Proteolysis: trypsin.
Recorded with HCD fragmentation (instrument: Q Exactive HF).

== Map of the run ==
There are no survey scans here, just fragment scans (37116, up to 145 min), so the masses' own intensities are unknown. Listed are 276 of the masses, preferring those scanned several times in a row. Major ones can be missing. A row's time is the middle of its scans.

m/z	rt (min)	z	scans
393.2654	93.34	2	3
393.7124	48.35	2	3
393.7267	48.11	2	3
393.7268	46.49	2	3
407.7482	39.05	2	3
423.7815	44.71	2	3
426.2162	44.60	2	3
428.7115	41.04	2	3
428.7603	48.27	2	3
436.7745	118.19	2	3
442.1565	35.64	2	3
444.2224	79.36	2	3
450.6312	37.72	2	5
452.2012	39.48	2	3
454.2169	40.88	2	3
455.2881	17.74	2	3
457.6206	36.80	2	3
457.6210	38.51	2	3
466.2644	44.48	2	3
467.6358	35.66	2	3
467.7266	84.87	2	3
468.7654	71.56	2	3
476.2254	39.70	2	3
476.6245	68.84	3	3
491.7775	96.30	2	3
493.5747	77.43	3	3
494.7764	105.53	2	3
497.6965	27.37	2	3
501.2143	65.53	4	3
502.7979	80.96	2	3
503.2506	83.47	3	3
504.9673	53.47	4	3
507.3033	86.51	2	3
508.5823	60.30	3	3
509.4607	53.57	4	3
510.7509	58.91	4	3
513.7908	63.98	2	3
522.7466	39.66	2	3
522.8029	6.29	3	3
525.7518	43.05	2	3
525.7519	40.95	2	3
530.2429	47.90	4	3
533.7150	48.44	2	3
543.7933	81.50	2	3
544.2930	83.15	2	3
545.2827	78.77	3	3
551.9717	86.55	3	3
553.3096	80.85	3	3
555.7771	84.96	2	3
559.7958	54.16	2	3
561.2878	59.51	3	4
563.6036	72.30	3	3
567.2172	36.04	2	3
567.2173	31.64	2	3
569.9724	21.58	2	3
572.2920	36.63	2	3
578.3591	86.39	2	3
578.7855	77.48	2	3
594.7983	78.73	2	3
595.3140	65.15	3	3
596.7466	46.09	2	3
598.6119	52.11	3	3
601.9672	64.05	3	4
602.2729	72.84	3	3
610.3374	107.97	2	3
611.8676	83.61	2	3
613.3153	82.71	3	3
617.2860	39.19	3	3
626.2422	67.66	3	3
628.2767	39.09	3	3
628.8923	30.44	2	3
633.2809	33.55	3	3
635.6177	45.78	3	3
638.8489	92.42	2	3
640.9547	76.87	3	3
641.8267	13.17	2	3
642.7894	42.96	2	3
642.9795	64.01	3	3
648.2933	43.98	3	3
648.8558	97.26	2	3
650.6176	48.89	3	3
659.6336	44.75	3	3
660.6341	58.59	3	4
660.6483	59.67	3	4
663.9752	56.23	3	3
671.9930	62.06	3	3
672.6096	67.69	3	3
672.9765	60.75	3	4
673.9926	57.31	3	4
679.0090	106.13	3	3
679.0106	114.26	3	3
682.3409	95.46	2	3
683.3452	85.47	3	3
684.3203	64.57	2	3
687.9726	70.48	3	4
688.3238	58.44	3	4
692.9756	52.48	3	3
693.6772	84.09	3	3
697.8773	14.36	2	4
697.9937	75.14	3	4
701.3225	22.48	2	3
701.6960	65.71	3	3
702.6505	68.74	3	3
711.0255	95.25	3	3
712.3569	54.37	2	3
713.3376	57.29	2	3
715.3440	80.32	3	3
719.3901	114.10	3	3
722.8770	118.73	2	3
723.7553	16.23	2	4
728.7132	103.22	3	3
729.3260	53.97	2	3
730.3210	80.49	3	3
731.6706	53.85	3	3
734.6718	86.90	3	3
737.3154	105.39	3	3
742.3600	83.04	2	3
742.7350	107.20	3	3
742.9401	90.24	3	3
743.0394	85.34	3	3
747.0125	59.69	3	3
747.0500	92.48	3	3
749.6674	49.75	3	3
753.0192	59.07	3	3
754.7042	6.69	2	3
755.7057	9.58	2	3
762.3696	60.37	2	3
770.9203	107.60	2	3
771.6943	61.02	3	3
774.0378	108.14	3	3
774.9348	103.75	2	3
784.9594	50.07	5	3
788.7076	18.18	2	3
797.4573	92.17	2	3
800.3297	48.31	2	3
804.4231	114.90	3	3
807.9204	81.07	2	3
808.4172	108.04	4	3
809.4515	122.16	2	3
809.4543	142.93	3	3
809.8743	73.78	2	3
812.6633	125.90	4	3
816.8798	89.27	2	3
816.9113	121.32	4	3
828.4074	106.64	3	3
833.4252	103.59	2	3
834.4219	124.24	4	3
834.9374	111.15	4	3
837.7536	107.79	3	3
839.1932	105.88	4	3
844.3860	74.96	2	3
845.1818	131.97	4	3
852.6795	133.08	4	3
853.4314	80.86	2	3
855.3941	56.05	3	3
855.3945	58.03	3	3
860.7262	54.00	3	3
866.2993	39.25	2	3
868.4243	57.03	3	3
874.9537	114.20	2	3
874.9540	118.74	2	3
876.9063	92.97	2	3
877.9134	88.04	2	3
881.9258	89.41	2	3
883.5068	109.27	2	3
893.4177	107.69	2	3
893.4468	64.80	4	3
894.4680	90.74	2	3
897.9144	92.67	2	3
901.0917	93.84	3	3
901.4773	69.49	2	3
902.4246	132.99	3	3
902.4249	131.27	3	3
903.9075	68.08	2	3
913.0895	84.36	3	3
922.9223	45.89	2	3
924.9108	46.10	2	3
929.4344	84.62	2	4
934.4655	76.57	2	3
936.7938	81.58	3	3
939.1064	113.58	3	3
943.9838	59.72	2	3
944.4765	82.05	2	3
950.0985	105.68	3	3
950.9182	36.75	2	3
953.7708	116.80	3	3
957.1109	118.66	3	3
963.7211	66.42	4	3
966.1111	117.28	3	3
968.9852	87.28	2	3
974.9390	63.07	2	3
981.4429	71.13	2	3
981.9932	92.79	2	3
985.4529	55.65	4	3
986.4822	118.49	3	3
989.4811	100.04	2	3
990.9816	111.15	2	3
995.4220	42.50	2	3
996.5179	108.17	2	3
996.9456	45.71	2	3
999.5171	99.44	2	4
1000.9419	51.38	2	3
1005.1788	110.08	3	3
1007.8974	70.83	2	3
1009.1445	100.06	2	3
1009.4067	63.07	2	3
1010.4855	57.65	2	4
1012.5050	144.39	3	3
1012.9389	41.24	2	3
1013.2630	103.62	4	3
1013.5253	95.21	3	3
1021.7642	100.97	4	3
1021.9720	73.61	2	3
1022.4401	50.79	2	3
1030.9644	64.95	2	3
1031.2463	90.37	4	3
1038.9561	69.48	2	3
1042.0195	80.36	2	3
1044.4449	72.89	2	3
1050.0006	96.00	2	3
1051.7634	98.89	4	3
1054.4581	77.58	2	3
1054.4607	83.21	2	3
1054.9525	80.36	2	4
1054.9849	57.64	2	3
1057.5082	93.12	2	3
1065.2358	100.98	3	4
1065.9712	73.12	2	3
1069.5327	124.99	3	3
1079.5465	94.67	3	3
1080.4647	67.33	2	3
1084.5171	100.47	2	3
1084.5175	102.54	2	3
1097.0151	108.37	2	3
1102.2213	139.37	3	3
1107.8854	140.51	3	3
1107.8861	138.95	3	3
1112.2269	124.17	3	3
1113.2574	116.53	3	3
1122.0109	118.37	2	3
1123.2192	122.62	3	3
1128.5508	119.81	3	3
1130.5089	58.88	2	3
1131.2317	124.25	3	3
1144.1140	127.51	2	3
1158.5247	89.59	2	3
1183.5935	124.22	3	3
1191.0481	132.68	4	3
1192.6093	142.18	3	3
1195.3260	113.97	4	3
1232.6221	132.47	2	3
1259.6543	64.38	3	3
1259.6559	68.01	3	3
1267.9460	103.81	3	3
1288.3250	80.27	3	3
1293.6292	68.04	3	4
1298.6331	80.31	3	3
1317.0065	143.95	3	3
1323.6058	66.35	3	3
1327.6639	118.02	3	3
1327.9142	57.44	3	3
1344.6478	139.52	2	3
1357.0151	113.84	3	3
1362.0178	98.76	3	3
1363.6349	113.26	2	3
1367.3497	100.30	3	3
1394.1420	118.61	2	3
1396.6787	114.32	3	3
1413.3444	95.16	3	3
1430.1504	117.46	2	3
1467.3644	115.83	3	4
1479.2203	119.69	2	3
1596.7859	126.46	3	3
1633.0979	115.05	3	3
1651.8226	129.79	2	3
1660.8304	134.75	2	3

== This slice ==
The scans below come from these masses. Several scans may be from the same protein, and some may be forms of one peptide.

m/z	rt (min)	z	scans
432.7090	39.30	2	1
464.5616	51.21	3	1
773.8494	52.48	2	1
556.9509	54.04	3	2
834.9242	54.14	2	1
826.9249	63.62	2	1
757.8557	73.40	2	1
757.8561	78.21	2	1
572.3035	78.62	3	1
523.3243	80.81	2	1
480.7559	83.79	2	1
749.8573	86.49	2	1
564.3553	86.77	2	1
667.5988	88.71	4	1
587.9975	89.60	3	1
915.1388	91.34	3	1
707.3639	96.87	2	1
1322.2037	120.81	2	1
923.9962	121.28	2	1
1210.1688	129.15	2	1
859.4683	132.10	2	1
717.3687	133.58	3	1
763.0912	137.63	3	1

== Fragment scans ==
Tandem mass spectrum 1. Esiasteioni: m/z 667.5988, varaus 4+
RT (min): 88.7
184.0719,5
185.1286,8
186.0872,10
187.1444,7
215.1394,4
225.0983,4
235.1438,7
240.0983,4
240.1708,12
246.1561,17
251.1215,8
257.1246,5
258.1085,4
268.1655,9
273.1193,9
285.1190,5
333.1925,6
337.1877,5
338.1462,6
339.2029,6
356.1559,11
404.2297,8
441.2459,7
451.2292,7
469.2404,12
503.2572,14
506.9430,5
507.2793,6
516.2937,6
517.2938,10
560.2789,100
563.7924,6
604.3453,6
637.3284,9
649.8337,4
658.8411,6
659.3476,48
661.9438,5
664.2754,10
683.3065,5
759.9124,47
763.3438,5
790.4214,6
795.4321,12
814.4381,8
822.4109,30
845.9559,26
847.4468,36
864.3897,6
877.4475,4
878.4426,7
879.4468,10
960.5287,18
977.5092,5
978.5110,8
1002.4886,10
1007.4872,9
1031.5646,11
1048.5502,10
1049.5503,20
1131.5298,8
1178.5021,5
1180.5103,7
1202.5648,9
Assignments: 759.9124 [y14(2+)] | 506.9430 [y14(3+)] | 795.4321 [y15(2+) +A] | 845.9559 [y16(2+) +T] | 664.2754 [b5] | 763.3438 [b6 +V] | 864.3897 [b7 +T] | 251.1215 [a2] | 507.2793 [y14(3+) isotope]
Call: MFQQEVTITAPN(-nh3)GLHTRPAAQFVK, probability 0.20 or MFQQEVTITAPNGLHTRPAAQ(-nh3)FVK, probability 0.10 or something unlisted, probability 0.70

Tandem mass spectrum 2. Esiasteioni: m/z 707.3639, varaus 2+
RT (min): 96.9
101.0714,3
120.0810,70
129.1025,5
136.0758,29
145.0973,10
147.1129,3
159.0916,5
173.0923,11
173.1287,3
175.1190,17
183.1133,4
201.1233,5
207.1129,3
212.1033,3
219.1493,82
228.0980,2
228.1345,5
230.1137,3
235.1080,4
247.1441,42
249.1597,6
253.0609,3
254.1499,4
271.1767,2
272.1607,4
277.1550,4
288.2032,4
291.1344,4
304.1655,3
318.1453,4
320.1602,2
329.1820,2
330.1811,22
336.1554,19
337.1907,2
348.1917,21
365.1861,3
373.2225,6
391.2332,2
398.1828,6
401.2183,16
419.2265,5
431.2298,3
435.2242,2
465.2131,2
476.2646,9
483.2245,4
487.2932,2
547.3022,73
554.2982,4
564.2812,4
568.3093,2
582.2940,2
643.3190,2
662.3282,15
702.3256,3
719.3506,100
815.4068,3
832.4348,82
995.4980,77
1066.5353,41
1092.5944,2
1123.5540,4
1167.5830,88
Assignments: 288.2032 [y2 +VR(me)] | 476.2646 [y4 +GM] | 547.3022 [y5 +A] | 662.3282 [y6 +D] | 719.3506 [y7 +G] | 832.4348 [y8 +L] | 1066.5353 [y10 +AY] | 1167.5830 [y11 +T] | 247.1441 [b2 +FV] | 348.1917 [b3 +T] | 419.2265 [b4 +A] | 582.2940 [b5 +Y] | 271.1767 [y2-NH3] | 702.3256 [y7-NH3] | 815.4068 [y8-NH3] | 330.1811 [b3-H2O] | 401.2183 [b4-H2O] | 564.2812 [b5-H2O] | 219.1493 [a2] | 391.2332 [a4] | 554.2982 [a5] | 145.0973 [TA-CO internal] | 173.0923 [TA internal] | 173.1287 [VT-CO internal] | 183.1133 [VT-H2O internal] | 201.1233 [VT internal] | 207.1129 [AY-CO internal] | 235.1080 [AY internal] | 249.1597 [YL-CO internal] | 254.1499 [VTA-H2O internal] | 272.1607 [VTA internal] | 277.1550 [YL internal] | 318.1453 [TAY-H2O internal] | 336.1554 [TAY internal] | 435.2242 [VTAY internal] | 120.0810 [F immonium] | 136.0758 [Y immonium]
Call: FVTAYLGDAGMVR(me), probability 0.25 or something unlisted, probability 0.75

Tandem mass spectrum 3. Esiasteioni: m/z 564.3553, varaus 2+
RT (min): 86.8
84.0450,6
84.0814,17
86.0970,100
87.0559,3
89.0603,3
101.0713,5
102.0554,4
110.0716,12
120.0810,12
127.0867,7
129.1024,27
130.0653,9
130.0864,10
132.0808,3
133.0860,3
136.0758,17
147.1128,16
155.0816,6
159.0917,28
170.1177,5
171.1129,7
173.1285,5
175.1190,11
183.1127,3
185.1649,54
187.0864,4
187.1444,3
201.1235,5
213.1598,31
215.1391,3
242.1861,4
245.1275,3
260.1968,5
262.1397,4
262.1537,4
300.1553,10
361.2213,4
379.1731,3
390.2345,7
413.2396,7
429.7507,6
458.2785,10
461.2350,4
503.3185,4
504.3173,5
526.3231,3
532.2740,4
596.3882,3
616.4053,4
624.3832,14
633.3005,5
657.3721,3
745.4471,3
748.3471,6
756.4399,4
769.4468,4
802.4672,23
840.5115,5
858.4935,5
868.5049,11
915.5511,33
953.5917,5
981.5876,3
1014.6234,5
Assignments: 147.1128 [y1 +K] | 262.1397 [y2 +D] | 390.2345 [y3 +K] | 503.3185 [y4 +L] | 616.4053 [y5 +L] | 745.4471 [y6 +E] | 802.4672 [y7 +G] | 915.5511 [y8 +I] | 458.2785 [y8(2+)] | 1014.6234 [y9 +V] | 213.1598 [b2 +IV] | 129.1024 [y1-H2O] | 130.0864 [y1-NH3] | 185.1649 [a2] | 171.1129 [IG internal] | 242.1861 [LK internal] | 300.1553 [IGE internal] | 413.2396 [IGEL internal] | 84.0450 [E-H2O immonium] | 84.0814 [K-NH3 immonium] | 86.0970 [L/I immonium] | 102.0554 [E immonium]
Call: IVIGELLKDK, probability 0.99
Likely interfering peptide: GPIKFNVWDTAGQEK [z=3] - 155.0816 [b2] | 461.2350 [y4] | 532.2740 [y5] | 657.3721 [b6] | 748.3471 [y7] | 756.4399 [b7]

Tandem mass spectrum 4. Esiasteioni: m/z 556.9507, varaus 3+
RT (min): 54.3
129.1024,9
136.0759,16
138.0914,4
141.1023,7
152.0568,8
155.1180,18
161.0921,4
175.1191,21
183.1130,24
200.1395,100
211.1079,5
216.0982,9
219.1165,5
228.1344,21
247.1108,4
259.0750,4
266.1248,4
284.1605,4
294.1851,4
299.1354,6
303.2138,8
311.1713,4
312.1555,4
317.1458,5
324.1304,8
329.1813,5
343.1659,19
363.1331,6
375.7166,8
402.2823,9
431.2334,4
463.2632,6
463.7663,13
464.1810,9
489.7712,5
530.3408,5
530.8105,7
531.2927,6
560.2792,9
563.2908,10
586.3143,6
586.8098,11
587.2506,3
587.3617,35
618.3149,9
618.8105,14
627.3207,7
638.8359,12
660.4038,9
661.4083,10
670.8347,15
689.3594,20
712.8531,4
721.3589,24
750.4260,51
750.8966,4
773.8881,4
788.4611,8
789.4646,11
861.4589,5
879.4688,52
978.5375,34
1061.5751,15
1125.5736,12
Assignments: 175.1191 [y1 +R] | 303.2138 [y2 +K] | 402.2823 [y3 +V] | 530.3408 [y4 +Q] | 587.3617 [y5 +G] | 294.1851 [y5(2+)] | 750.4260 [y6 +Y] | 375.7166 [y6(2+)] | 879.4688 [y7 +E] | 978.5375 [y8 +V] | 489.7712 [y8(2+)] | 1125.5736 [y9 +M(ox)] | 563.2908 [y9(2+)] | 627.3207 [y10(2+) +Q] | 670.8347 [y11(2+) +S] | 721.3589 [y12(2+) +T] | 228.1344 [b2 +NL] | 329.1813 [b3 +T] | 861.4589 [y7-H2O] | 431.2334 [y7-H2O(2+)] | 1061.5751 [y9-CH4SO] | 531.2927 [y9-CH4SO(2+)] | 618.3149 [y10-H2O(2+)] | 618.8105 [y10-NH3(2+)] | 638.8359 [y11-CH4SO(2+)] | 689.3594 [y12-CH4SO(2+)] | 211.1079 [b2-NH3] | 311.1713 [b3-H2O] | 312.1555 [b3-NH3] | 200.1395 [a2] | 216.0982 [SQ internal] | 219.1165 [M(ox)V-CO internal] | 247.1108 [M(ox)V internal] | 299.1354 [TSQ-H2O internal] | 317.1458 [TSQ internal] | 363.1331 [SQM(ox) internal] | 464.1810 [TSQM(ox) internal] | 136.0759 [Y immonium]
Call: NLTSQM(ox)VEYGQVKR, probability 0.99

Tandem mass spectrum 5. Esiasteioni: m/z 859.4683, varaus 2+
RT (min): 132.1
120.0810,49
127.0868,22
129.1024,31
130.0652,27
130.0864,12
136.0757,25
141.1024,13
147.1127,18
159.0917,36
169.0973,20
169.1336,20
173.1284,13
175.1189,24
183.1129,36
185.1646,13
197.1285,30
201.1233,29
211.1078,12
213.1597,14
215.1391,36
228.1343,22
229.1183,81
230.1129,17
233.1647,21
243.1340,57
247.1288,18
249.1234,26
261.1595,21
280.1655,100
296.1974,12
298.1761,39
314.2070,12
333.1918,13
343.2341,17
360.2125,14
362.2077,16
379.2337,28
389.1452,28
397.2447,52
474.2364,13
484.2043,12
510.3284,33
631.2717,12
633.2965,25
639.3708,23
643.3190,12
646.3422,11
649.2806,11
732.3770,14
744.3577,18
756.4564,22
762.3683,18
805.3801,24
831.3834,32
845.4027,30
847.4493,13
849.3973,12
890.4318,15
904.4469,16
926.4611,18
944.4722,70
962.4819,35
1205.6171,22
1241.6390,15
Assignments: 247.1288 [y2 +EV] | 360.2125 [y3 +I] | 756.4564 [y7] | 261.1595 [b2 +IF] | 362.2077 [b3 +T] | 762.3683 [b7] | 849.3973 [b8 +S] | 962.4819 [b9 +I] | 229.1183 [y2-H2O] | 744.3577 [b7-H2O] | 831.3834 [b8-H2O] | 944.4722 [b9-H2O] | 1241.6390 [b12-H2O] | 233.1647 [a2] | 280.1655 [SIP-H2O internal] | 296.1974 [TVI-H2O internal] | 298.1761 [SIP internal] | 314.2070 [TVI internal] | 397.2447 [VSIP internal] | 510.3284 [PVTVI internal] | 639.3708 [PVTVIE internal] | 120.0810 [F immonium]
Call: IFTEDGVSIPVTVIEV, probability 0.90

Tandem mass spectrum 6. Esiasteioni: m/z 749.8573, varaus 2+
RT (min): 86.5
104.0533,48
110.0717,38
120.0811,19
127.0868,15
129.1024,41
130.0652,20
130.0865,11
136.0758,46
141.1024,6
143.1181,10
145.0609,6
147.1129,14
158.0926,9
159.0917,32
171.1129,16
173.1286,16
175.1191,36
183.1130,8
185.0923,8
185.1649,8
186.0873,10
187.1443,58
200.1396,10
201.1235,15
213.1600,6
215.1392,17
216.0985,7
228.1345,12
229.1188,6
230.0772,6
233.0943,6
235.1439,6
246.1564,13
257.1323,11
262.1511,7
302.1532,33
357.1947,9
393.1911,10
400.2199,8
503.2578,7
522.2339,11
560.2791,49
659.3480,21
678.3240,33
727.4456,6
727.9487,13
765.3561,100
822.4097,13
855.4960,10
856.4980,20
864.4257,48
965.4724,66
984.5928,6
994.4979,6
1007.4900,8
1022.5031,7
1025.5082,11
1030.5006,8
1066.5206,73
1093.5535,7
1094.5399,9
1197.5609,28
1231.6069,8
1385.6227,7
Assignments: 175.1191 [y1 +R] | 262.1511 [y2 +S] | 393.1911 [y3 +M] | 522.2339 [y4 +E] | 678.3240 [y6 +GV] | 765.3561 [y7 +S] | 864.4257 [y8 +V] | 965.4724 [y9 +T] | 1066.5206 [y10 +T] | 1197.5609 [y11 +M] | 1385.6227 [y13 +GM] | 171.1129 [b2 +LG] | 302.1532 [b3 +M] | 158.0926 [y1-NH3] | 143.1181 [a2] | 145.0609 [SG internal] | 173.1286 [TV-CO internal] | 183.1130 [TV-H2O internal] | 201.1235 [TV internal] | 229.1188 [VE internal] | 233.0943 [MT internal] | 104.0533 [M immonium]
Call: LGMMTTVSGVEMSR, probability 0.99

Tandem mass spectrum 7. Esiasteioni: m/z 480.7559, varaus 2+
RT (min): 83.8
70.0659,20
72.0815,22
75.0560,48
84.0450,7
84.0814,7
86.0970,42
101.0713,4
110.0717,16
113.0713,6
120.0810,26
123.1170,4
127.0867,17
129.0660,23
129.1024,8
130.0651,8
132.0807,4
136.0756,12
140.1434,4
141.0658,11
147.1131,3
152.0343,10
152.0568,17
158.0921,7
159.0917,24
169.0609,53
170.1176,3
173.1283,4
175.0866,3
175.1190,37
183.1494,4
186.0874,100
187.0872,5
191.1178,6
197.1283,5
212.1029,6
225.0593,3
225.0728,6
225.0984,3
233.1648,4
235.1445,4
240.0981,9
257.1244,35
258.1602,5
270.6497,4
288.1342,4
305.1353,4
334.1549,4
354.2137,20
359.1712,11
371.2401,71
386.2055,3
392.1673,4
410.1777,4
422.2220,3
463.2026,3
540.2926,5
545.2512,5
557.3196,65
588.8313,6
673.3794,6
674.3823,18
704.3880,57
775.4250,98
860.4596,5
Assignments: 175.1190 [y1 +R] | 371.2401 [y3 +PV] | 557.3196 [y4 +W] | 704.3880 [y5 +F] | 775.4250 [y6 +A] | 186.0874 [b2 +GQ] | 257.1244 [b3 +A] | 354.2137 [y3-NH3] | 540.2926 [y4-NH3] | 270.6497 [y4-NH3(2+)] | 169.0609 [b2-NH3] | 240.0981 [b3-NH3] | 158.0921 [a2] | 197.1283 [PV internal] | 334.1549 [FW internal] | 70.0659 [P immonium] | 72.0815 [V immonium] | 84.0450 [Q-NH3 immonium] | 101.0713 [Q immonium] | 120.0810 [F immonium] | 159.0917 [W immonium]
Call: GQAFWPVR, probability 0.99

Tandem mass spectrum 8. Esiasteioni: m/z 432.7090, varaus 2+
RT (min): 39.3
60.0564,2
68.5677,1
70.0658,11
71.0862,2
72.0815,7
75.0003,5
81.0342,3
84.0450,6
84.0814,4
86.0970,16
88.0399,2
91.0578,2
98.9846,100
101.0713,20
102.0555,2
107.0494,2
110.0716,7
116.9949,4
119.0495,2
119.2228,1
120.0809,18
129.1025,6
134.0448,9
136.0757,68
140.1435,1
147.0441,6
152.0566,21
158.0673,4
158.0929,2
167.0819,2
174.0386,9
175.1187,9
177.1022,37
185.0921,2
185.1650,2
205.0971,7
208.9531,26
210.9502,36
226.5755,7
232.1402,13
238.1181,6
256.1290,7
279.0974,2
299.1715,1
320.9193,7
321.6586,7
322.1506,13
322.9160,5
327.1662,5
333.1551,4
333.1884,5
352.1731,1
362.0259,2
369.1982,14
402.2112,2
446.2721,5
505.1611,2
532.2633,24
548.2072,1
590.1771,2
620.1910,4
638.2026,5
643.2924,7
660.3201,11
Assignments: 175.1187 [y1 +R] | 232.1402 [y2 +G] | 369.1982 [y3 +H] | 532.2633 [y4 +Y] | 660.3201 [y5 +Q] | 205.0971 [b2 +GF] | 333.1551 [b3 +Q] | 158.0929 [y1-NH3] | 352.1731 [y3-NH3] | 643.2924 [y5-NH3] | 322.1506 [y5-NH3(2+)] | 177.1022 [a2] | 84.0450 [Q-NH3 immonium] | 101.0713 [Q immonium] | 110.0716 [H immonium] | 120.0809 [F immonium] | 136.0757 [Y immonium]
Call: GFQYHGR, probability 0.98

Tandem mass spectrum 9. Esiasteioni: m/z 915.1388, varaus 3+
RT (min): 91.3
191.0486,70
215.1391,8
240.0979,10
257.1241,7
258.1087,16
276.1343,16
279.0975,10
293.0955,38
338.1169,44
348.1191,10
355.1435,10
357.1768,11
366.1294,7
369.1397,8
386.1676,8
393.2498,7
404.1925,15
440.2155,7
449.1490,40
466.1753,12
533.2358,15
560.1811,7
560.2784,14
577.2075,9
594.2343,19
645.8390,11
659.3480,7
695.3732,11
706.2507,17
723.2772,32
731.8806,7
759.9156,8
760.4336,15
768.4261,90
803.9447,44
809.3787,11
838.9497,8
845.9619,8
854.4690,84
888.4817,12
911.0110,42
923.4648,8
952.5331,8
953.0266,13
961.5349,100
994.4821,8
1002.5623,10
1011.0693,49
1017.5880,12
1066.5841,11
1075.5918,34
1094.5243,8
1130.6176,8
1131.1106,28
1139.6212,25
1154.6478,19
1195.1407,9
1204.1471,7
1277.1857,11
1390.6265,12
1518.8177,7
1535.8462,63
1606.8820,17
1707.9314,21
Assignments: 393.2498 [y3 +FVK] | 760.4336 [y7] | 1017.5880 [y9 +TR] | 1154.6478 [y10 +H] | 1535.8462 [y14] | 768.4261 [y14(2+)] | 1606.8820 [y15 +A] | 803.9447 [y15(2+)] | 1707.9314 [y16 +T] | 854.4690 [y16(2+)] | 911.0110 [y17(2+) +I] | 961.5349 [y18(2+) +T] | 1011.0693 [y19(2+) +V] | 1075.5918 [y20(2+) +E] | 1139.6212 [y21(2+) +Q] | 1277.1857 [y23(2+) +FQ] | 191.0486 [b1 +(carb)-M(ox)] | 338.1169 [b2 +F] | 466.1753 [b3 +Q] | 594.2343 [b4 +Q] | 723.2772 [b5 +E] | 1518.8177 [y14-NH3] | 759.9156 [y14-NH3(2+)] | 845.9619 [y16-NH3(2+)] | 952.5331 [y18-H2O(2+)] | 953.0266 [y18-NH3(2+)] | 1002.5623 [y19-NH3(2+)] | 1066.5841 [y20-H2O(2+)] | 1130.6176 [y21-H2O(2+)] | 1131.1106 [y21-NH3(2+)] | 1195.1407 [y22-NH3(2+)] | 449.1490 [b3-NH3] | 577.2075 [b4-NH3] | 706.2507 [b5-NH3] | 215.1391 [TI internal] | 240.0979 [QE-H2O internal] | 257.1241 [QQ internal] | 258.1087 [QE internal] | 276.1343 [FQ internal] | 357.1768 [QEV internal] | 386.1676 [QQE internal] | 404.1925 [FQQ internal] | 533.2358 [FQQE internal]
Call: (carb)-M(ox)FQQEVTITAPNGLHTRPAAQFVK, probability 0.90

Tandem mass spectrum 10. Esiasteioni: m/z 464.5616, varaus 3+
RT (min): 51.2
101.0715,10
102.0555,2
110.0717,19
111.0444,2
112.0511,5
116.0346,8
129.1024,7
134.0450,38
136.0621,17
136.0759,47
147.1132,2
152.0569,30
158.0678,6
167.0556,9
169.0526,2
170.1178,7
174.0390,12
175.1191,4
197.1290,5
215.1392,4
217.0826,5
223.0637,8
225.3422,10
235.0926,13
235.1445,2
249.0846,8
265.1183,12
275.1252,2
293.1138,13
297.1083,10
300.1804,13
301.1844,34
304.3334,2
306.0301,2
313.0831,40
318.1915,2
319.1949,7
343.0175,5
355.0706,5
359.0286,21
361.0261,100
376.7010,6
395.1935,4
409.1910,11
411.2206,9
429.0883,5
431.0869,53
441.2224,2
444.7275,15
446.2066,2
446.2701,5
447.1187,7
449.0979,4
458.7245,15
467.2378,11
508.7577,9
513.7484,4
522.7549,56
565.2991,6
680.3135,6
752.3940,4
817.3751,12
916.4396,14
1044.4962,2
Assignments: 134.0450 [y1 +D] | 235.0926 [y2 +T] | 293.1138 [b2 +YE] | 680.3135 [b5 +LHH] | 817.3751 [b6 +H] | 409.1910 [b6(2+)] | 916.4396 [b7 +V] | 458.7245 [b7(2+)] | 1044.4962 [b8 +Q] | 522.7549 [b8(2+)] | 116.0346 [y1-H2O] | 217.0826 [y2-H2O] | 513.7484 [b8-H2O(2+)] | 265.1183 [a2] | 101.0715 [Q immonium] | 102.0555 [E immonium] | 110.0717 [H immonium] | 136.0759 [Y immonium]
Call: YELHHHVQITD, probability 0.99

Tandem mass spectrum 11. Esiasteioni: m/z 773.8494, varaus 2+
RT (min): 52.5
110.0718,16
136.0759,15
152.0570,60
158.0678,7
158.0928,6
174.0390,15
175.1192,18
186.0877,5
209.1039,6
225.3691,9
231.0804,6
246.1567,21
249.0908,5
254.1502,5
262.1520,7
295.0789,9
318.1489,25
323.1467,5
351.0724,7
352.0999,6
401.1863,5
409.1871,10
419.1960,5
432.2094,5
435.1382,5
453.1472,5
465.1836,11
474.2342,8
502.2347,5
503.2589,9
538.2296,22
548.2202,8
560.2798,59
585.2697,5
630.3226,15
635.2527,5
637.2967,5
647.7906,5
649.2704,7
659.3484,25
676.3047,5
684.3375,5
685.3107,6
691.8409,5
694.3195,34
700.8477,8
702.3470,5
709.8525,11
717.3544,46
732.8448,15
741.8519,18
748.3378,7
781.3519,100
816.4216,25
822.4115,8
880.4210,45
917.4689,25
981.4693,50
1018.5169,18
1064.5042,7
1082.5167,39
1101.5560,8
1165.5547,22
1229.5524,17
Assignments: 175.1192 [y1 +R] | 262.1520 [y2 +S] | 409.1871 [y3 +M(ox)] | 538.2296 [y4 +E] | 637.2967 [y5 +V] | 694.3195 [y6 +G] | 781.3519 [y7 +S] | 880.4210 [y8 +V] | 981.4693 [y9 +T] | 1082.5167 [y10 +T] | 465.1836 [b4] | 158.0928 [y1-NH3] | 474.2342 [y4-CH4SO] | 630.3226 [y6-CH4SO] | 676.3047 [y6-H2O] | 717.3544 [y7-CH4SO] | 816.4216 [y8-CH4SO] | 917.4689 [y9-CH4SO] | 1018.5169 [y10-CH4SO] | 1064.5042 [y10-H2O] | 548.2202 [b5-H2O] | 649.2704 [b6-H2O] | 748.3378 [b7-H2O] | 741.8519 [p-CH4SO(2+)] | 352.0999 [GMM(diox) internal] | 453.1472 [GMM(diox)T internal]
Call: LGMM(diox)TTVSGVEM(ox)SR, probability 0.75 or LGM(diox)MTTVSGVEM(ox)SR, probability 0.15

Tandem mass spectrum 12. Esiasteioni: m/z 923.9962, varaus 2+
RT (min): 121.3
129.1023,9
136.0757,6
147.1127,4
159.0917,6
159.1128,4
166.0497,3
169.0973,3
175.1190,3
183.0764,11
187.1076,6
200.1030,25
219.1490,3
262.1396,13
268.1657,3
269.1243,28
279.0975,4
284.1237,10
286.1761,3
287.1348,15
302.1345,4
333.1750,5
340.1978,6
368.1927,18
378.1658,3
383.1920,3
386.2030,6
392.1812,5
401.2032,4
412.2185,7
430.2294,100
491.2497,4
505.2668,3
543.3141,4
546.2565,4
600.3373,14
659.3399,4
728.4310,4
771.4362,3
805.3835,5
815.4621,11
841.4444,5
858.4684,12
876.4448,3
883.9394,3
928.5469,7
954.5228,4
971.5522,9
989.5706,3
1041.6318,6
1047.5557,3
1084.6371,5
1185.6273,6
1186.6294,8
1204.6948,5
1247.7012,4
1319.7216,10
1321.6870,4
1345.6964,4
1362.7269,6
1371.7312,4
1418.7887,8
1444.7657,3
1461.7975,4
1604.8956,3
Assignments: 147.1127 [y1 +K] | 262.1396 [y2 +D] | 333.1750 [y3 +A] | 430.2294 [y4 +P] | 543.3141 [y5 +I] | 600.3373 [y6 +G] | 771.4362 [y7 +K(carb)] | 858.4684 [y8 +S] | 971.5522 [y9 +I] | 1084.6371 [y10 +L] | 1247.7012 [y11 +Y] | 1362.7269 [y12 +D] | 1461.7975 [y13 +V] | 200.1030 [b2 +AQ] | 287.1348 [b3 +S] | 386.2030 [b4 +V] | 876.4448 [b8] | 129.1023 [y1-H2O] | 412.2185 [y4-H2O] | 841.4444 [y8-NH3] | 954.5228 [y9-NH3] | 1345.6964 [y12-NH3] | 1444.7657 [y13-NH3] | 183.0764 [b2-NH3] | 269.1243 [b3-H2O] | 368.1927 [b4-H2O] | 159.1128 [SV-CO internal] | 169.0973 [PA internal] | 187.1076 [SV internal] | 268.1657 [GIP internal] | 279.0975 [DY internal] | 284.1237 [PAD internal] | 286.1761 [SVV internal] | 378.1658 [VDY internal] | 392.1812 [DYL internal] | 401.2032 [SVVD internal] | 491.2497 [VDYL internal] | 505.2668 [DYLI internal] | 136.0757 [Y immonium]
Call: AQSVVDYLISK(carb)GIPADK, probability 0.90

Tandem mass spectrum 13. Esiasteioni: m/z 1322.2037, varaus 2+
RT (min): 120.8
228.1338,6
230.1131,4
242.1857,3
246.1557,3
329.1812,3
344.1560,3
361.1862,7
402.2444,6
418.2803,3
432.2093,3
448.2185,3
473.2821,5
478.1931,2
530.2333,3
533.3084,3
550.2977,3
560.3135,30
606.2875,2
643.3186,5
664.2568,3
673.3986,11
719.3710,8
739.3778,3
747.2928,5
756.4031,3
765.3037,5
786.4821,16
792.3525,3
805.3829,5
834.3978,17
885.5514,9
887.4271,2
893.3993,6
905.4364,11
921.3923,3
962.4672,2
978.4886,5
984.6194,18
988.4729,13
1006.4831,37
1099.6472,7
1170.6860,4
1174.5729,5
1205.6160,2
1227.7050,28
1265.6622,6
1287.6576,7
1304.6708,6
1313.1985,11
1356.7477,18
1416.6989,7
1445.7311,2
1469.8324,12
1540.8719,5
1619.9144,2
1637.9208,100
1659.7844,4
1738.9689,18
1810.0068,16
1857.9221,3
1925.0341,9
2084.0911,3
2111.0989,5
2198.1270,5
Assignments: 246.1557 [y2 +AR] | 402.2444 [y4 +GV] | 473.2821 [y5 +A] | 560.3135 [y6 +S] | 673.3986 [y7 +I] | 786.4821 [y8 +L] | 885.5514 [y9 +V] | 984.6194 [y10 +V] | 1099.6472 [y11 +D] | 1170.6860 [y12 +A] | 1227.7050 [y13 +G] | 1356.7477 [y14 +E] | 1469.8324 [y15 +L] | 1540.8719 [y16 +A] | 1637.9208 [y17 +P] | 1738.9689 [y18 +T] | 1810.0068 [y19 +A] | 1925.0341 [y20 +D] | 2111.0989 [y22 +GE] | 2198.1270 [y23 +S] | 1265.6622 [y26(2+) +KGF] | 242.1857 [b2 +IK] | 533.3084 [b5 +GFS] | 719.3710 [b7 +GE] | 834.3978 [b8 +D] | 905.4364 [b9 +A] | 1006.4831 [b10 +T] | 1174.5729 [b12 +PA] | 1287.6576 [b13 +L] | 1416.6989 [b14 +E] | 1659.7844 [b17 +GAD] | 1857.9221 [b19 +VV] | 2084.0911 [b21 +LI] | 1619.9144 [y17-H2O] | 887.4271 [b9-H2O] | 988.4729 [b10-H2O] | 978.4886 [a10] | 1313.1985 [p-H2O(2+)] | 228.1338 [AGV internal] | 329.1812 [ISAG internal]
Call: IKGFSGEDATPALEGADVVLISAGVAR, probability 0.99

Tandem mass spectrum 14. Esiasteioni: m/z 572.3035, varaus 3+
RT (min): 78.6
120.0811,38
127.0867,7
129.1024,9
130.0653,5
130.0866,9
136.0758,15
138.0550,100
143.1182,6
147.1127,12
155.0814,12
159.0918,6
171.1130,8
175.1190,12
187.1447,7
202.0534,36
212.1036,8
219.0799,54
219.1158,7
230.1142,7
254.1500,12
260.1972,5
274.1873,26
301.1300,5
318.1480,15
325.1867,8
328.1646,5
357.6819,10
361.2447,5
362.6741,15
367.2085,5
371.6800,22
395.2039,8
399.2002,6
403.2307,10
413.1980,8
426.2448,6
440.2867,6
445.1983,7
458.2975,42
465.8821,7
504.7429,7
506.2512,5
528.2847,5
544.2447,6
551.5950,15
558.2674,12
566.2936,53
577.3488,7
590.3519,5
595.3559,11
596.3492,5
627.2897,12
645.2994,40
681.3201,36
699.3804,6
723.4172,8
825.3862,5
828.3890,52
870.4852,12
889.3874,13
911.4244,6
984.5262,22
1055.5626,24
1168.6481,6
Assignments: 147.1127 [y1 +K] | 260.1972 [y2 +L] | 361.2447 [y3 +T] | 458.2975 [y4 +P] | 595.3559 [y5 +H] | 723.4172 [y6 +Q] | 870.4852 [y7 +F] | 984.5262 [y8 +N] | 1055.5626 [y9 +A] | 528.2847 [y9(2+)] | 1168.6481 [y10 +L] | 699.3804 [y13(2+) +AGT] | 219.0799 [b2 +AM(ox)] | 318.1480 [b3 +V] | 129.1024 [y1-H2O] | 130.0866 [y1-NH3] | 440.2867 [y4-H2O] | 577.3488 [y5-H2O] | 155.0814 [b2-CH4SO] | 254.1500 [b3-CH4SO] | 325.1867 [b4-CH4SO] | 828.3890 [b9-NH3] | 566.2936 [p-H2O(3+)] | 143.1182 [VA-CO internal] | 171.1130 [VA internal] | 212.1036 [AGT-H2O internal] | 230.1142 [AGT internal] | 120.0811 [F immonium]
Call: AM(ox)VAGTLANFQHPTLK, probability 0.99

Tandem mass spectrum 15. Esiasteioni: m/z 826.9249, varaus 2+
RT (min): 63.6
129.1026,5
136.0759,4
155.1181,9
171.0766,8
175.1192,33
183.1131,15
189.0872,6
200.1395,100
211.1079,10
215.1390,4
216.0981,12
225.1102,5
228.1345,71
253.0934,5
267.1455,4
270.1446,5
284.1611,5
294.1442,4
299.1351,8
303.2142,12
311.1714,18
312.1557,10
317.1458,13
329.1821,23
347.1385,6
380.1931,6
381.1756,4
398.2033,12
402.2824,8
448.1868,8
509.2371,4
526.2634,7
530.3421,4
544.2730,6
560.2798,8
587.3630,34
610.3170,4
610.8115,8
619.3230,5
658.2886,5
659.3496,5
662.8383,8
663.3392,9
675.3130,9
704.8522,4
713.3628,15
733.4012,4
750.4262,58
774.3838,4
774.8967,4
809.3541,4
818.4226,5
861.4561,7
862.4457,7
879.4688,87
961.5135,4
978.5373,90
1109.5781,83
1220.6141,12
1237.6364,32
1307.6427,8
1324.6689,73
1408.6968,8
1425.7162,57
Relative to scan 4, this peptide measures about 16.00 Da lighter. The peaks in common include scan 4's y1, y2, y3, y4, y5, y6, y7 and y8. Shifted by that mass, divided by the ion's charge: that scan's y9 to 1109.5781, y10(2+) to 619.3230, y11(2+) to 662.8383, y12(2+) to 713.3628.
Assignments: 175.1192 [y1 +R] | 303.2142 [y2 +K] | 402.2824 [y3 +V] | 530.3421 [y4 +Q] | 587.3630 [y5 +G] | 750.4262 [y6 +Y] | 879.4688 [y7 +E] | 978.5373 [y8 +V] | 1109.5781 [y9 +M] | 1237.6364 [y10 +Q] | 619.3230 [y10(2+)] | 1324.6689 [y11 +S] | 662.8383 [y11(2+)] | 1425.7162 [y12 +T] | 713.3628 [y12(2+)] | 228.1345 [b2 +NL] | 329.1821 [b3 +T] | 544.2730 [b5 +SQ] | 675.3130 [b6 +M] | 774.3838 [b7 +V] | 733.4012 [y6-NH3] | 861.4561 [y7-H2O] | 862.4457 [y7-NH3] | 961.5135 [y8-NH3] | 1220.6141 [y10-NH3] | 610.3170 [y10-H2O(2+)] | 610.8115 [y10-NH3(2+)] | 1307.6427 [y11-NH3] | 1408.6968 [y12-NH3] | 704.8522 [y12-NH3(2+)] | 211.1079 [b2-NH3] | 311.1714 [b3-H2O] | 312.1557 [b3-NH3] | 398.2033 [b4-H2O] | 526.2634 [b5-H2O] | 658.2886 [b6-NH3] | 200.1395 [a2] | 171.0766 [TS-H2O internal] | 189.0872 [TS internal] | 215.1390 [LT internal] | 216.0981 [SQ internal] | 299.1351 [TSQ-H2O internal] | 317.1458 [TSQ internal] | 347.1385 [SQM internal] | 448.1868 [TSQM internal] | 136.0759 [Y immonium] | 663.3392 [y11(2+) isotope]
Call: NLTSQMVEYGQVKR, probability 0.99

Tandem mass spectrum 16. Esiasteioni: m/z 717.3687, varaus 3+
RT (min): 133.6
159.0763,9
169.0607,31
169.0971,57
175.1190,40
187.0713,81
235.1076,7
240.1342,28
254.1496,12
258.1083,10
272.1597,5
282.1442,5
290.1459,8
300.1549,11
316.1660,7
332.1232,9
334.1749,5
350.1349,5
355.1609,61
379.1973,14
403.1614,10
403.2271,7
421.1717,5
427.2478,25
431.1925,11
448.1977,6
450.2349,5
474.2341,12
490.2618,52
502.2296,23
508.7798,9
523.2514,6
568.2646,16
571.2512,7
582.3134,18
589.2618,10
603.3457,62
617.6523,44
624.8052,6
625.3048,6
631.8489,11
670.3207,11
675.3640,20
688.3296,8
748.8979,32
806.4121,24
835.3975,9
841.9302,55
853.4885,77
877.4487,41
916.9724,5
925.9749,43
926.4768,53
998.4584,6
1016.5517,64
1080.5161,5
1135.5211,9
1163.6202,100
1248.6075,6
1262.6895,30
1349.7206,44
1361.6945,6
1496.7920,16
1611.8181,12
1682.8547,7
Assignments: none made
Call: no peptide assigned

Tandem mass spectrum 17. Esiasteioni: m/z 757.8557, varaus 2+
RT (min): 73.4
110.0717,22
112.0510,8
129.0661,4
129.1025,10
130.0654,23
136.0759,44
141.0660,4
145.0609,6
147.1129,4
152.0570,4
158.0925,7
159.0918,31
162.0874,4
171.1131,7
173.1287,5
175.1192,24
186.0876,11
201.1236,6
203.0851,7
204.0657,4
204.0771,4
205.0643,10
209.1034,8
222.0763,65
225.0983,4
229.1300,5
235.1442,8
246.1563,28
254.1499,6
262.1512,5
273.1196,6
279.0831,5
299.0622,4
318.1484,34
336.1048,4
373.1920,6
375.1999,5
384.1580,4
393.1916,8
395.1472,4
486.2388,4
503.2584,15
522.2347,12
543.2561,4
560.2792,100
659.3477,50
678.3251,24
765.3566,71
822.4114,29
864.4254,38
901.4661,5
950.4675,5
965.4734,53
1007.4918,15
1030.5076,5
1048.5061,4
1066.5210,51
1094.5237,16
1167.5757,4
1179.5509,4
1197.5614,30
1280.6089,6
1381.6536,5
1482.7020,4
Against scan 6, the neutral mass is about 16.00 Da heavier. The peaks in common include that scan's y3, y4, y6, y7, y8, y9, y10 and y11. Shifted by that mass: that scan's b3 to 318.1484.
Assignments: 175.1192 [y1 +R] | 262.1512 [y2 +S] | 393.1916 [y3 +M] | 522.2347 [y4 +E] | 678.3251 [y6 +GV] | 765.3566 [y7 +S] | 864.4254 [y8 +V] | 965.4734 [y9 +T] | 1066.5210 [y10 +T] | 1197.5614 [y11 +M] | 171.1131 [b2 +LG] | 318.1484 [b3 +M(ox)] | 158.0925 [y1-NH3] | 1048.5061 [y10-H2O] | 1179.5509 [y11-H2O] | 254.1499 [b3-CH4SO] | 486.2388 [b5-CH4SO] | 336.1048 [GM(ox)M internal]
Call: LGM(ox)MTTVSGVEMSR, probability 0.99

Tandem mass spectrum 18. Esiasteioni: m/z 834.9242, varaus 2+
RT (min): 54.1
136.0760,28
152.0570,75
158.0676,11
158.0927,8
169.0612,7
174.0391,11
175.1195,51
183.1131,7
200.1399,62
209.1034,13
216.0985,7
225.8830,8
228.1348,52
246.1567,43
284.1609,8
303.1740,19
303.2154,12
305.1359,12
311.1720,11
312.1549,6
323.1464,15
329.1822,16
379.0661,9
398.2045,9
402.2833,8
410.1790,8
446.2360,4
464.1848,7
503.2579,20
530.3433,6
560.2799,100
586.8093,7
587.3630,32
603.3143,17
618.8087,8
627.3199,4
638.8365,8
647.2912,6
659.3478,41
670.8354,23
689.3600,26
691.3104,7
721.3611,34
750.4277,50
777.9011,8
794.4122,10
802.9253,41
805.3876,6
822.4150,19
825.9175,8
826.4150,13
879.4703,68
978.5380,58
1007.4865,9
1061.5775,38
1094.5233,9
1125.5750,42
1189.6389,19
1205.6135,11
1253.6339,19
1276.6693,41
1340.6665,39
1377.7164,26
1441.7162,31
The same neutral mass as scan 4, at another charge and at about the same time. Shared peaks include scan 4's y5, y6, y7, y8, y9, y10(2+), y11(2+) and y12(2+).
Assignments: 175.1195 [y1 +R] | 303.2154 [y2 +K] | 402.2833 [y3 +V] | 530.3433 [y4 +Q] | 587.3630 [y5 +G] | 750.4277 [y6 +Y] | 879.4703 [y7 +E] | 978.5380 [y8 +V] | 1125.5750 [y9 +M(ox)] | 1253.6339 [y10 +Q] | 627.3199 [y10(2+)] | 1340.6665 [y11 +S] | 670.8354 [y11(2+)] | 1441.7162 [y12 +T] | 721.3611 [y12(2+)] | 777.9011 [y13(2+) +L] | 228.1348 [b2 +NL] | 329.1822 [b3 +T] | 691.3104 [b6 +SQM(ox)] | 158.0927 [y1-NH3] | 1061.5775 [y9-CH4SO] | 1189.6389 [y10-CH4SO] | 618.8087 [y10-NH3(2+)] | 1276.6693 [y11-CH4SO] | 638.8365 [y11-CH4SO(2+)] | 1377.7164 [y12-CH4SO] | 689.3600 [y12-CH4SO(2+)] | 311.1720 [b3-H2O] | 312.1549 [b3-NH3] | 398.2045 [b4-H2O] | 200.1399 [a2] | 802.9253 [p-CH4SO(2+)] | 825.9175 [p-H2O(2+)] | 826.4150 [p-NH3(2+)] | 216.0985 [SQ internal] | 464.1848 [TSQM(ox) internal] | 136.0760 [Y immonium]
Call: NLTSQM(ox)VEYGQVKR, probability 0.99

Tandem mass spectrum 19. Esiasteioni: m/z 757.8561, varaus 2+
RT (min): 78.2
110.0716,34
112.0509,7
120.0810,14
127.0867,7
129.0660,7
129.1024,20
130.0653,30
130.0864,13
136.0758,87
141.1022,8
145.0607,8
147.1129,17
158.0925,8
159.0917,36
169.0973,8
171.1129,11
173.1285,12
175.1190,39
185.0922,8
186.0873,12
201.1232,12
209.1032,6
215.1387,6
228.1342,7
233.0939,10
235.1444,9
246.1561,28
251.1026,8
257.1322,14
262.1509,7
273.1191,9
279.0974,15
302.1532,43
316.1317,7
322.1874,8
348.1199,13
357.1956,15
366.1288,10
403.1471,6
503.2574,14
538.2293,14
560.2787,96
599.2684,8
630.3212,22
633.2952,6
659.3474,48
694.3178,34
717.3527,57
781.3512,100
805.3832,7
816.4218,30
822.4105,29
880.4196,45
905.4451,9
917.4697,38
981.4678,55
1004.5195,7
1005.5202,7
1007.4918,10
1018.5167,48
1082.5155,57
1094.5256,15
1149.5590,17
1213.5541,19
The same precursor as scan 17, but 5 min later. A modification may sit on another residue here, which would move the fragments between the two sites. Shared peaks include scan 17's b2, y1 and y2.
Assignments: 175.1190 [y1 +R] | 262.1509 [y2 +S] | 538.2293 [y4 +EM(ox)] | 694.3178 [y6 +GV] | 781.3512 [y7 +S] | 880.4196 [y8 +V] | 981.4678 [y9 +T] | 1082.5155 [y10 +T] | 1213.5541 [y11 +M] | 171.1129 [b2 +LG] | 302.1532 [b3 +M] | 158.0925 [y1-NH3] | 630.3212 [y6-CH4SO] | 717.3527 [y7-CH4SO] | 816.4218 [y8-CH4SO] | 917.4697 [y9-CH4SO] | 1018.5167 [y10-CH4SO] | 1149.5590 [y11-CH4SO]
Call: LGMMTTVSGVEM(ox)SR, probability 0.99

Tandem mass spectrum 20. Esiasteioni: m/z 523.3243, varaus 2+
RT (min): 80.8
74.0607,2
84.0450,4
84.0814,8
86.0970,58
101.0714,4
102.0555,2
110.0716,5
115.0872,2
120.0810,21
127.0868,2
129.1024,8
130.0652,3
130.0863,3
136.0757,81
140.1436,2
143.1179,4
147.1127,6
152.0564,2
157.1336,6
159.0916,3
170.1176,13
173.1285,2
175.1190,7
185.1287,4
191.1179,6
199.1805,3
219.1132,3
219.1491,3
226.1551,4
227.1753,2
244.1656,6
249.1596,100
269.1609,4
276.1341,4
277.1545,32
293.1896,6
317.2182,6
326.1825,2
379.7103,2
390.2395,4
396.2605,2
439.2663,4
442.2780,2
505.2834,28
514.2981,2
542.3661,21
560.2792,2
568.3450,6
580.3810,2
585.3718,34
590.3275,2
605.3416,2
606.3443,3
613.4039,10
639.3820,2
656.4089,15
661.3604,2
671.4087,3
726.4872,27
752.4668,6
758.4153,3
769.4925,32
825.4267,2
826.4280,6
Assignments: 147.1127 [y1 +K] | 317.2182 [y3 +GL] | 585.3718 [y5 +PK(carb)] | 293.1896 [y5(2+)] | 656.4089 [y6 +A] | 769.4925 [y7 +L] | 277.1545 [b2 +YI] | 390.2395 [b3 +L] | 129.1024 [y1-H2O] | 130.0863 [y1-NH3] | 568.3450 [y5-NH3] | 639.3820 [y6-NH3] | 752.4668 [y7-NH3] | 249.1596 [a2] | 157.1336 [LA-CO internal] | 185.1287 [LA internal] | 199.1805 [IL-CO internal] | 227.1753 [IL internal] | 269.1609 [PK(carb) internal] | 326.1825 [PK(carb)G internal] | 439.2663 [PK(carb)GL internal] | 84.0814 [K-NH3 immonium] | 86.0970 [L/I immonium] | 136.0757 [Y immonium]
Call: YILAPK(carb)GLK, probability 0.90

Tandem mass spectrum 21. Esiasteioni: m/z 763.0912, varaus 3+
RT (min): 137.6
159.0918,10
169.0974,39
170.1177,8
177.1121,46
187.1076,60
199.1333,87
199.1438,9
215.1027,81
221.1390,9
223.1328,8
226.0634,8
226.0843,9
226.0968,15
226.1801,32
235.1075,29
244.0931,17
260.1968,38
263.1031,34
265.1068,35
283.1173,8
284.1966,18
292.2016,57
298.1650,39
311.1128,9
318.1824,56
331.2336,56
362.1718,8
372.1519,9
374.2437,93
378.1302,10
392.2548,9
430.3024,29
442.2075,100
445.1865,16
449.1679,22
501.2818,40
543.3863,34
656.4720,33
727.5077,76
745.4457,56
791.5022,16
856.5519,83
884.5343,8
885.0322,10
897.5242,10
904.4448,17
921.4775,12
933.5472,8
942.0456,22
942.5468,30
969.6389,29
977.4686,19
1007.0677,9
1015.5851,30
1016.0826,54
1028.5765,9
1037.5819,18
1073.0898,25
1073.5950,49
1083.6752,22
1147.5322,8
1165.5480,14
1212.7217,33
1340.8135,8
Assignments: none made
Call: no reliable match

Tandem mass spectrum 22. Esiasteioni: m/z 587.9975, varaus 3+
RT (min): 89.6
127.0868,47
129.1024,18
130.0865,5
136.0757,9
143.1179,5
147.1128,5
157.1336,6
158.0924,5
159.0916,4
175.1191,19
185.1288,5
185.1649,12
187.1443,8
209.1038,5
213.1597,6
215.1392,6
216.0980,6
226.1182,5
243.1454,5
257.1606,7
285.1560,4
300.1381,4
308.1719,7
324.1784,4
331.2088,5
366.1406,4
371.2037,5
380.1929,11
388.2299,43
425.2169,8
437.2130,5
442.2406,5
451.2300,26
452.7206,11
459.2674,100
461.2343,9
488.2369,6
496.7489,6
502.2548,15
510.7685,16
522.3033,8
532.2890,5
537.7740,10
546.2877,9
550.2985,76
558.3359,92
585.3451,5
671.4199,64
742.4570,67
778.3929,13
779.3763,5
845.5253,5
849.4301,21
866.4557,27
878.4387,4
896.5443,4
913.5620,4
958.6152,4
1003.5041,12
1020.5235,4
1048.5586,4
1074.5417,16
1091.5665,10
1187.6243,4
Assignments: 175.1191 [y1 +R] | 331.2088 [y3 +GV] | 388.2299 [y4 +G] | 459.2674 [y5 +A] | 558.3359 [y6 +V] | 671.4199 [y7 +L] | 742.4570 [y8 +A] | 913.5620 [y9 +K(carb)] | 380.1929 [b3 +LEH] | 451.2300 [b4 +A] | 226.1182 [b4(2+)] | 550.2985 [b5 +V] | 324.1784 [b6(2+) +P] | 778.3929 [b7 +M] | 849.4301 [b8 +A] | 425.2169 [b8(2+)] | 1020.5235 [b9 +K(carb)] | 510.7685 [b9(2+)] | 1091.5665 [b10 +A] | 546.2877 [b10(2+)] | 158.0924 [y1-NH3] | 257.1606 [y2-NH3] | 371.2037 [y4-NH3] | 442.2406 [y5-NH3] | 532.2890 [b5-H2O] | 1003.5041 [b9-NH3] | 502.2548 [b9-NH3(2+)] | 1074.5417 [b10-NH3] | 537.7740 [b10-NH3(2+)] | 1187.6243 [b11-NH3] | 215.1392 [a2] | 522.3033 [a5] | 157.1336 [AL-CO internal] | 185.1288 [AL internal] | 185.1649 [LV-CO internal] | 209.1038 [HA internal] | 213.1597 [LV internal] | 243.1454 [AK(carb) internal] | 285.1560 [VAGG internal] | 300.1381 [PMA internal] | 308.1719 [HAV internal] | 437.2130 [EHAV internal]
Call: LEHAVPMAK(carb)ALVAGGVR, probability 0.90

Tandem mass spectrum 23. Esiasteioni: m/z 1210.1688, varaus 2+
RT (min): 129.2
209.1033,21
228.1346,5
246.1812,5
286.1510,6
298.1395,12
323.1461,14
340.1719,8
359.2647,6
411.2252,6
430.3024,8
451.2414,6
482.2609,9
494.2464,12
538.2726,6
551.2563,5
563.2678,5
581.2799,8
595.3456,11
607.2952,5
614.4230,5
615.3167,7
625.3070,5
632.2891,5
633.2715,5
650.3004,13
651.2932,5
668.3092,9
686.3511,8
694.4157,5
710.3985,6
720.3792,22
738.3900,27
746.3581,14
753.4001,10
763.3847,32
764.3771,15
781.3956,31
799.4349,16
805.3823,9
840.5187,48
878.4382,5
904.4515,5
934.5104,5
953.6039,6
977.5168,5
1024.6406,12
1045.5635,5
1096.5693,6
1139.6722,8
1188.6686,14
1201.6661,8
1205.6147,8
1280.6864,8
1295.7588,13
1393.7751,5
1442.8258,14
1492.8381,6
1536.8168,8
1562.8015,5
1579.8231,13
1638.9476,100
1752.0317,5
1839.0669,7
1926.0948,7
Assignments: 246.1812 [y2 +VK] | 359.2647 [y3 +L] | 430.3024 [y4 +A] | 614.4230 [y6 +AL] | 840.5187 [y8 +PE] | 953.6039 [y9 +L] | 1024.6406 [y10 +A] | 1139.6722 [y11 +D] | 1295.7588 [y13 +GV] | 1442.8258 [y14 +F] | 1638.9476 [y16 +PV] | 1926.0948 [y19 +TSV] | 209.1033 [b2 +AH] | 323.1461 [b3 +N] | 494.2464 [b4 +K(carb)] | 781.3956 [b7 +TSV] | 977.5168 [b9 +PV] | 1280.6864 [b12 +FGV] | 1579.8231 [b15 +DAL] | 763.3847 [b7-H2O] | 1562.8015 [b15-NH3] | 753.4001 [a7] | 1201.6661 [p-NH3(2+)] | 286.1510 [NK(carb) internal] | 298.1395 [PEA internal] | 411.2252 [ALPE internal] | 482.2609 [PEALA internal] | 595.3456 [PEALAL internal] | 615.3167 [PVFGVD internal]
Call: AHNK(carb)TSVPVFGVDALPEALALVK, probability 0.85 or something unlisted, probability 0.15

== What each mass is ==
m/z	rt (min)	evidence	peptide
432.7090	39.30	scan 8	GFQYHGR
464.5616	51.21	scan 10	YELHHHVQITD
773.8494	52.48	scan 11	LGMM(diox)TTVSGVEM(ox)SR (site uncertain)
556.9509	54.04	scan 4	NLTSQM(ox)VEYGQVKR
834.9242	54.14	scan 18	NLTSQM(ox)VEYGQVKR
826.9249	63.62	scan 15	NLTSQMVEYGQVKR
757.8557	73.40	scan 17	LGM(ox)MTTVSGVEMSR
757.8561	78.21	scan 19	LGMMTTVSGVEM(ox)SR
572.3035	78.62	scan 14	AM(ox)VAGTLANFQHPTLK
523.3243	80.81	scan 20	YILAPK(carb)GLK
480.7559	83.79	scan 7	GQAFWPVR
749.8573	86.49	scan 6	LGMMTTVSGVEMSR
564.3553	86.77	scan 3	IVIGELLKDK
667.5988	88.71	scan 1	MFQQEVTITAPN(-nh3)GLHTRPAAQFVK (only a guess)
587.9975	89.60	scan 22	LEHAVPMAK(carb)ALVAGGVR
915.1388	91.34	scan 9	(carb)-M(ox)FQQEVTITAPNGLHTRPAAQFVK
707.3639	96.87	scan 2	FVTAYLGDAGMVR(me) (only a guess)
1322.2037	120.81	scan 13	IKGFSGEDATPALEGADVVLISAGVAR
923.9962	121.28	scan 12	AQSVVDYLISK(carb)GIPADK
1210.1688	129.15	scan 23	AHNK(carb)TSVPVFGVDALPEALALVK
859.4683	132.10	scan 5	IFTEDGVSIPVTVIEV
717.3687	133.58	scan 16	not assigned
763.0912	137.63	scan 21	not assigned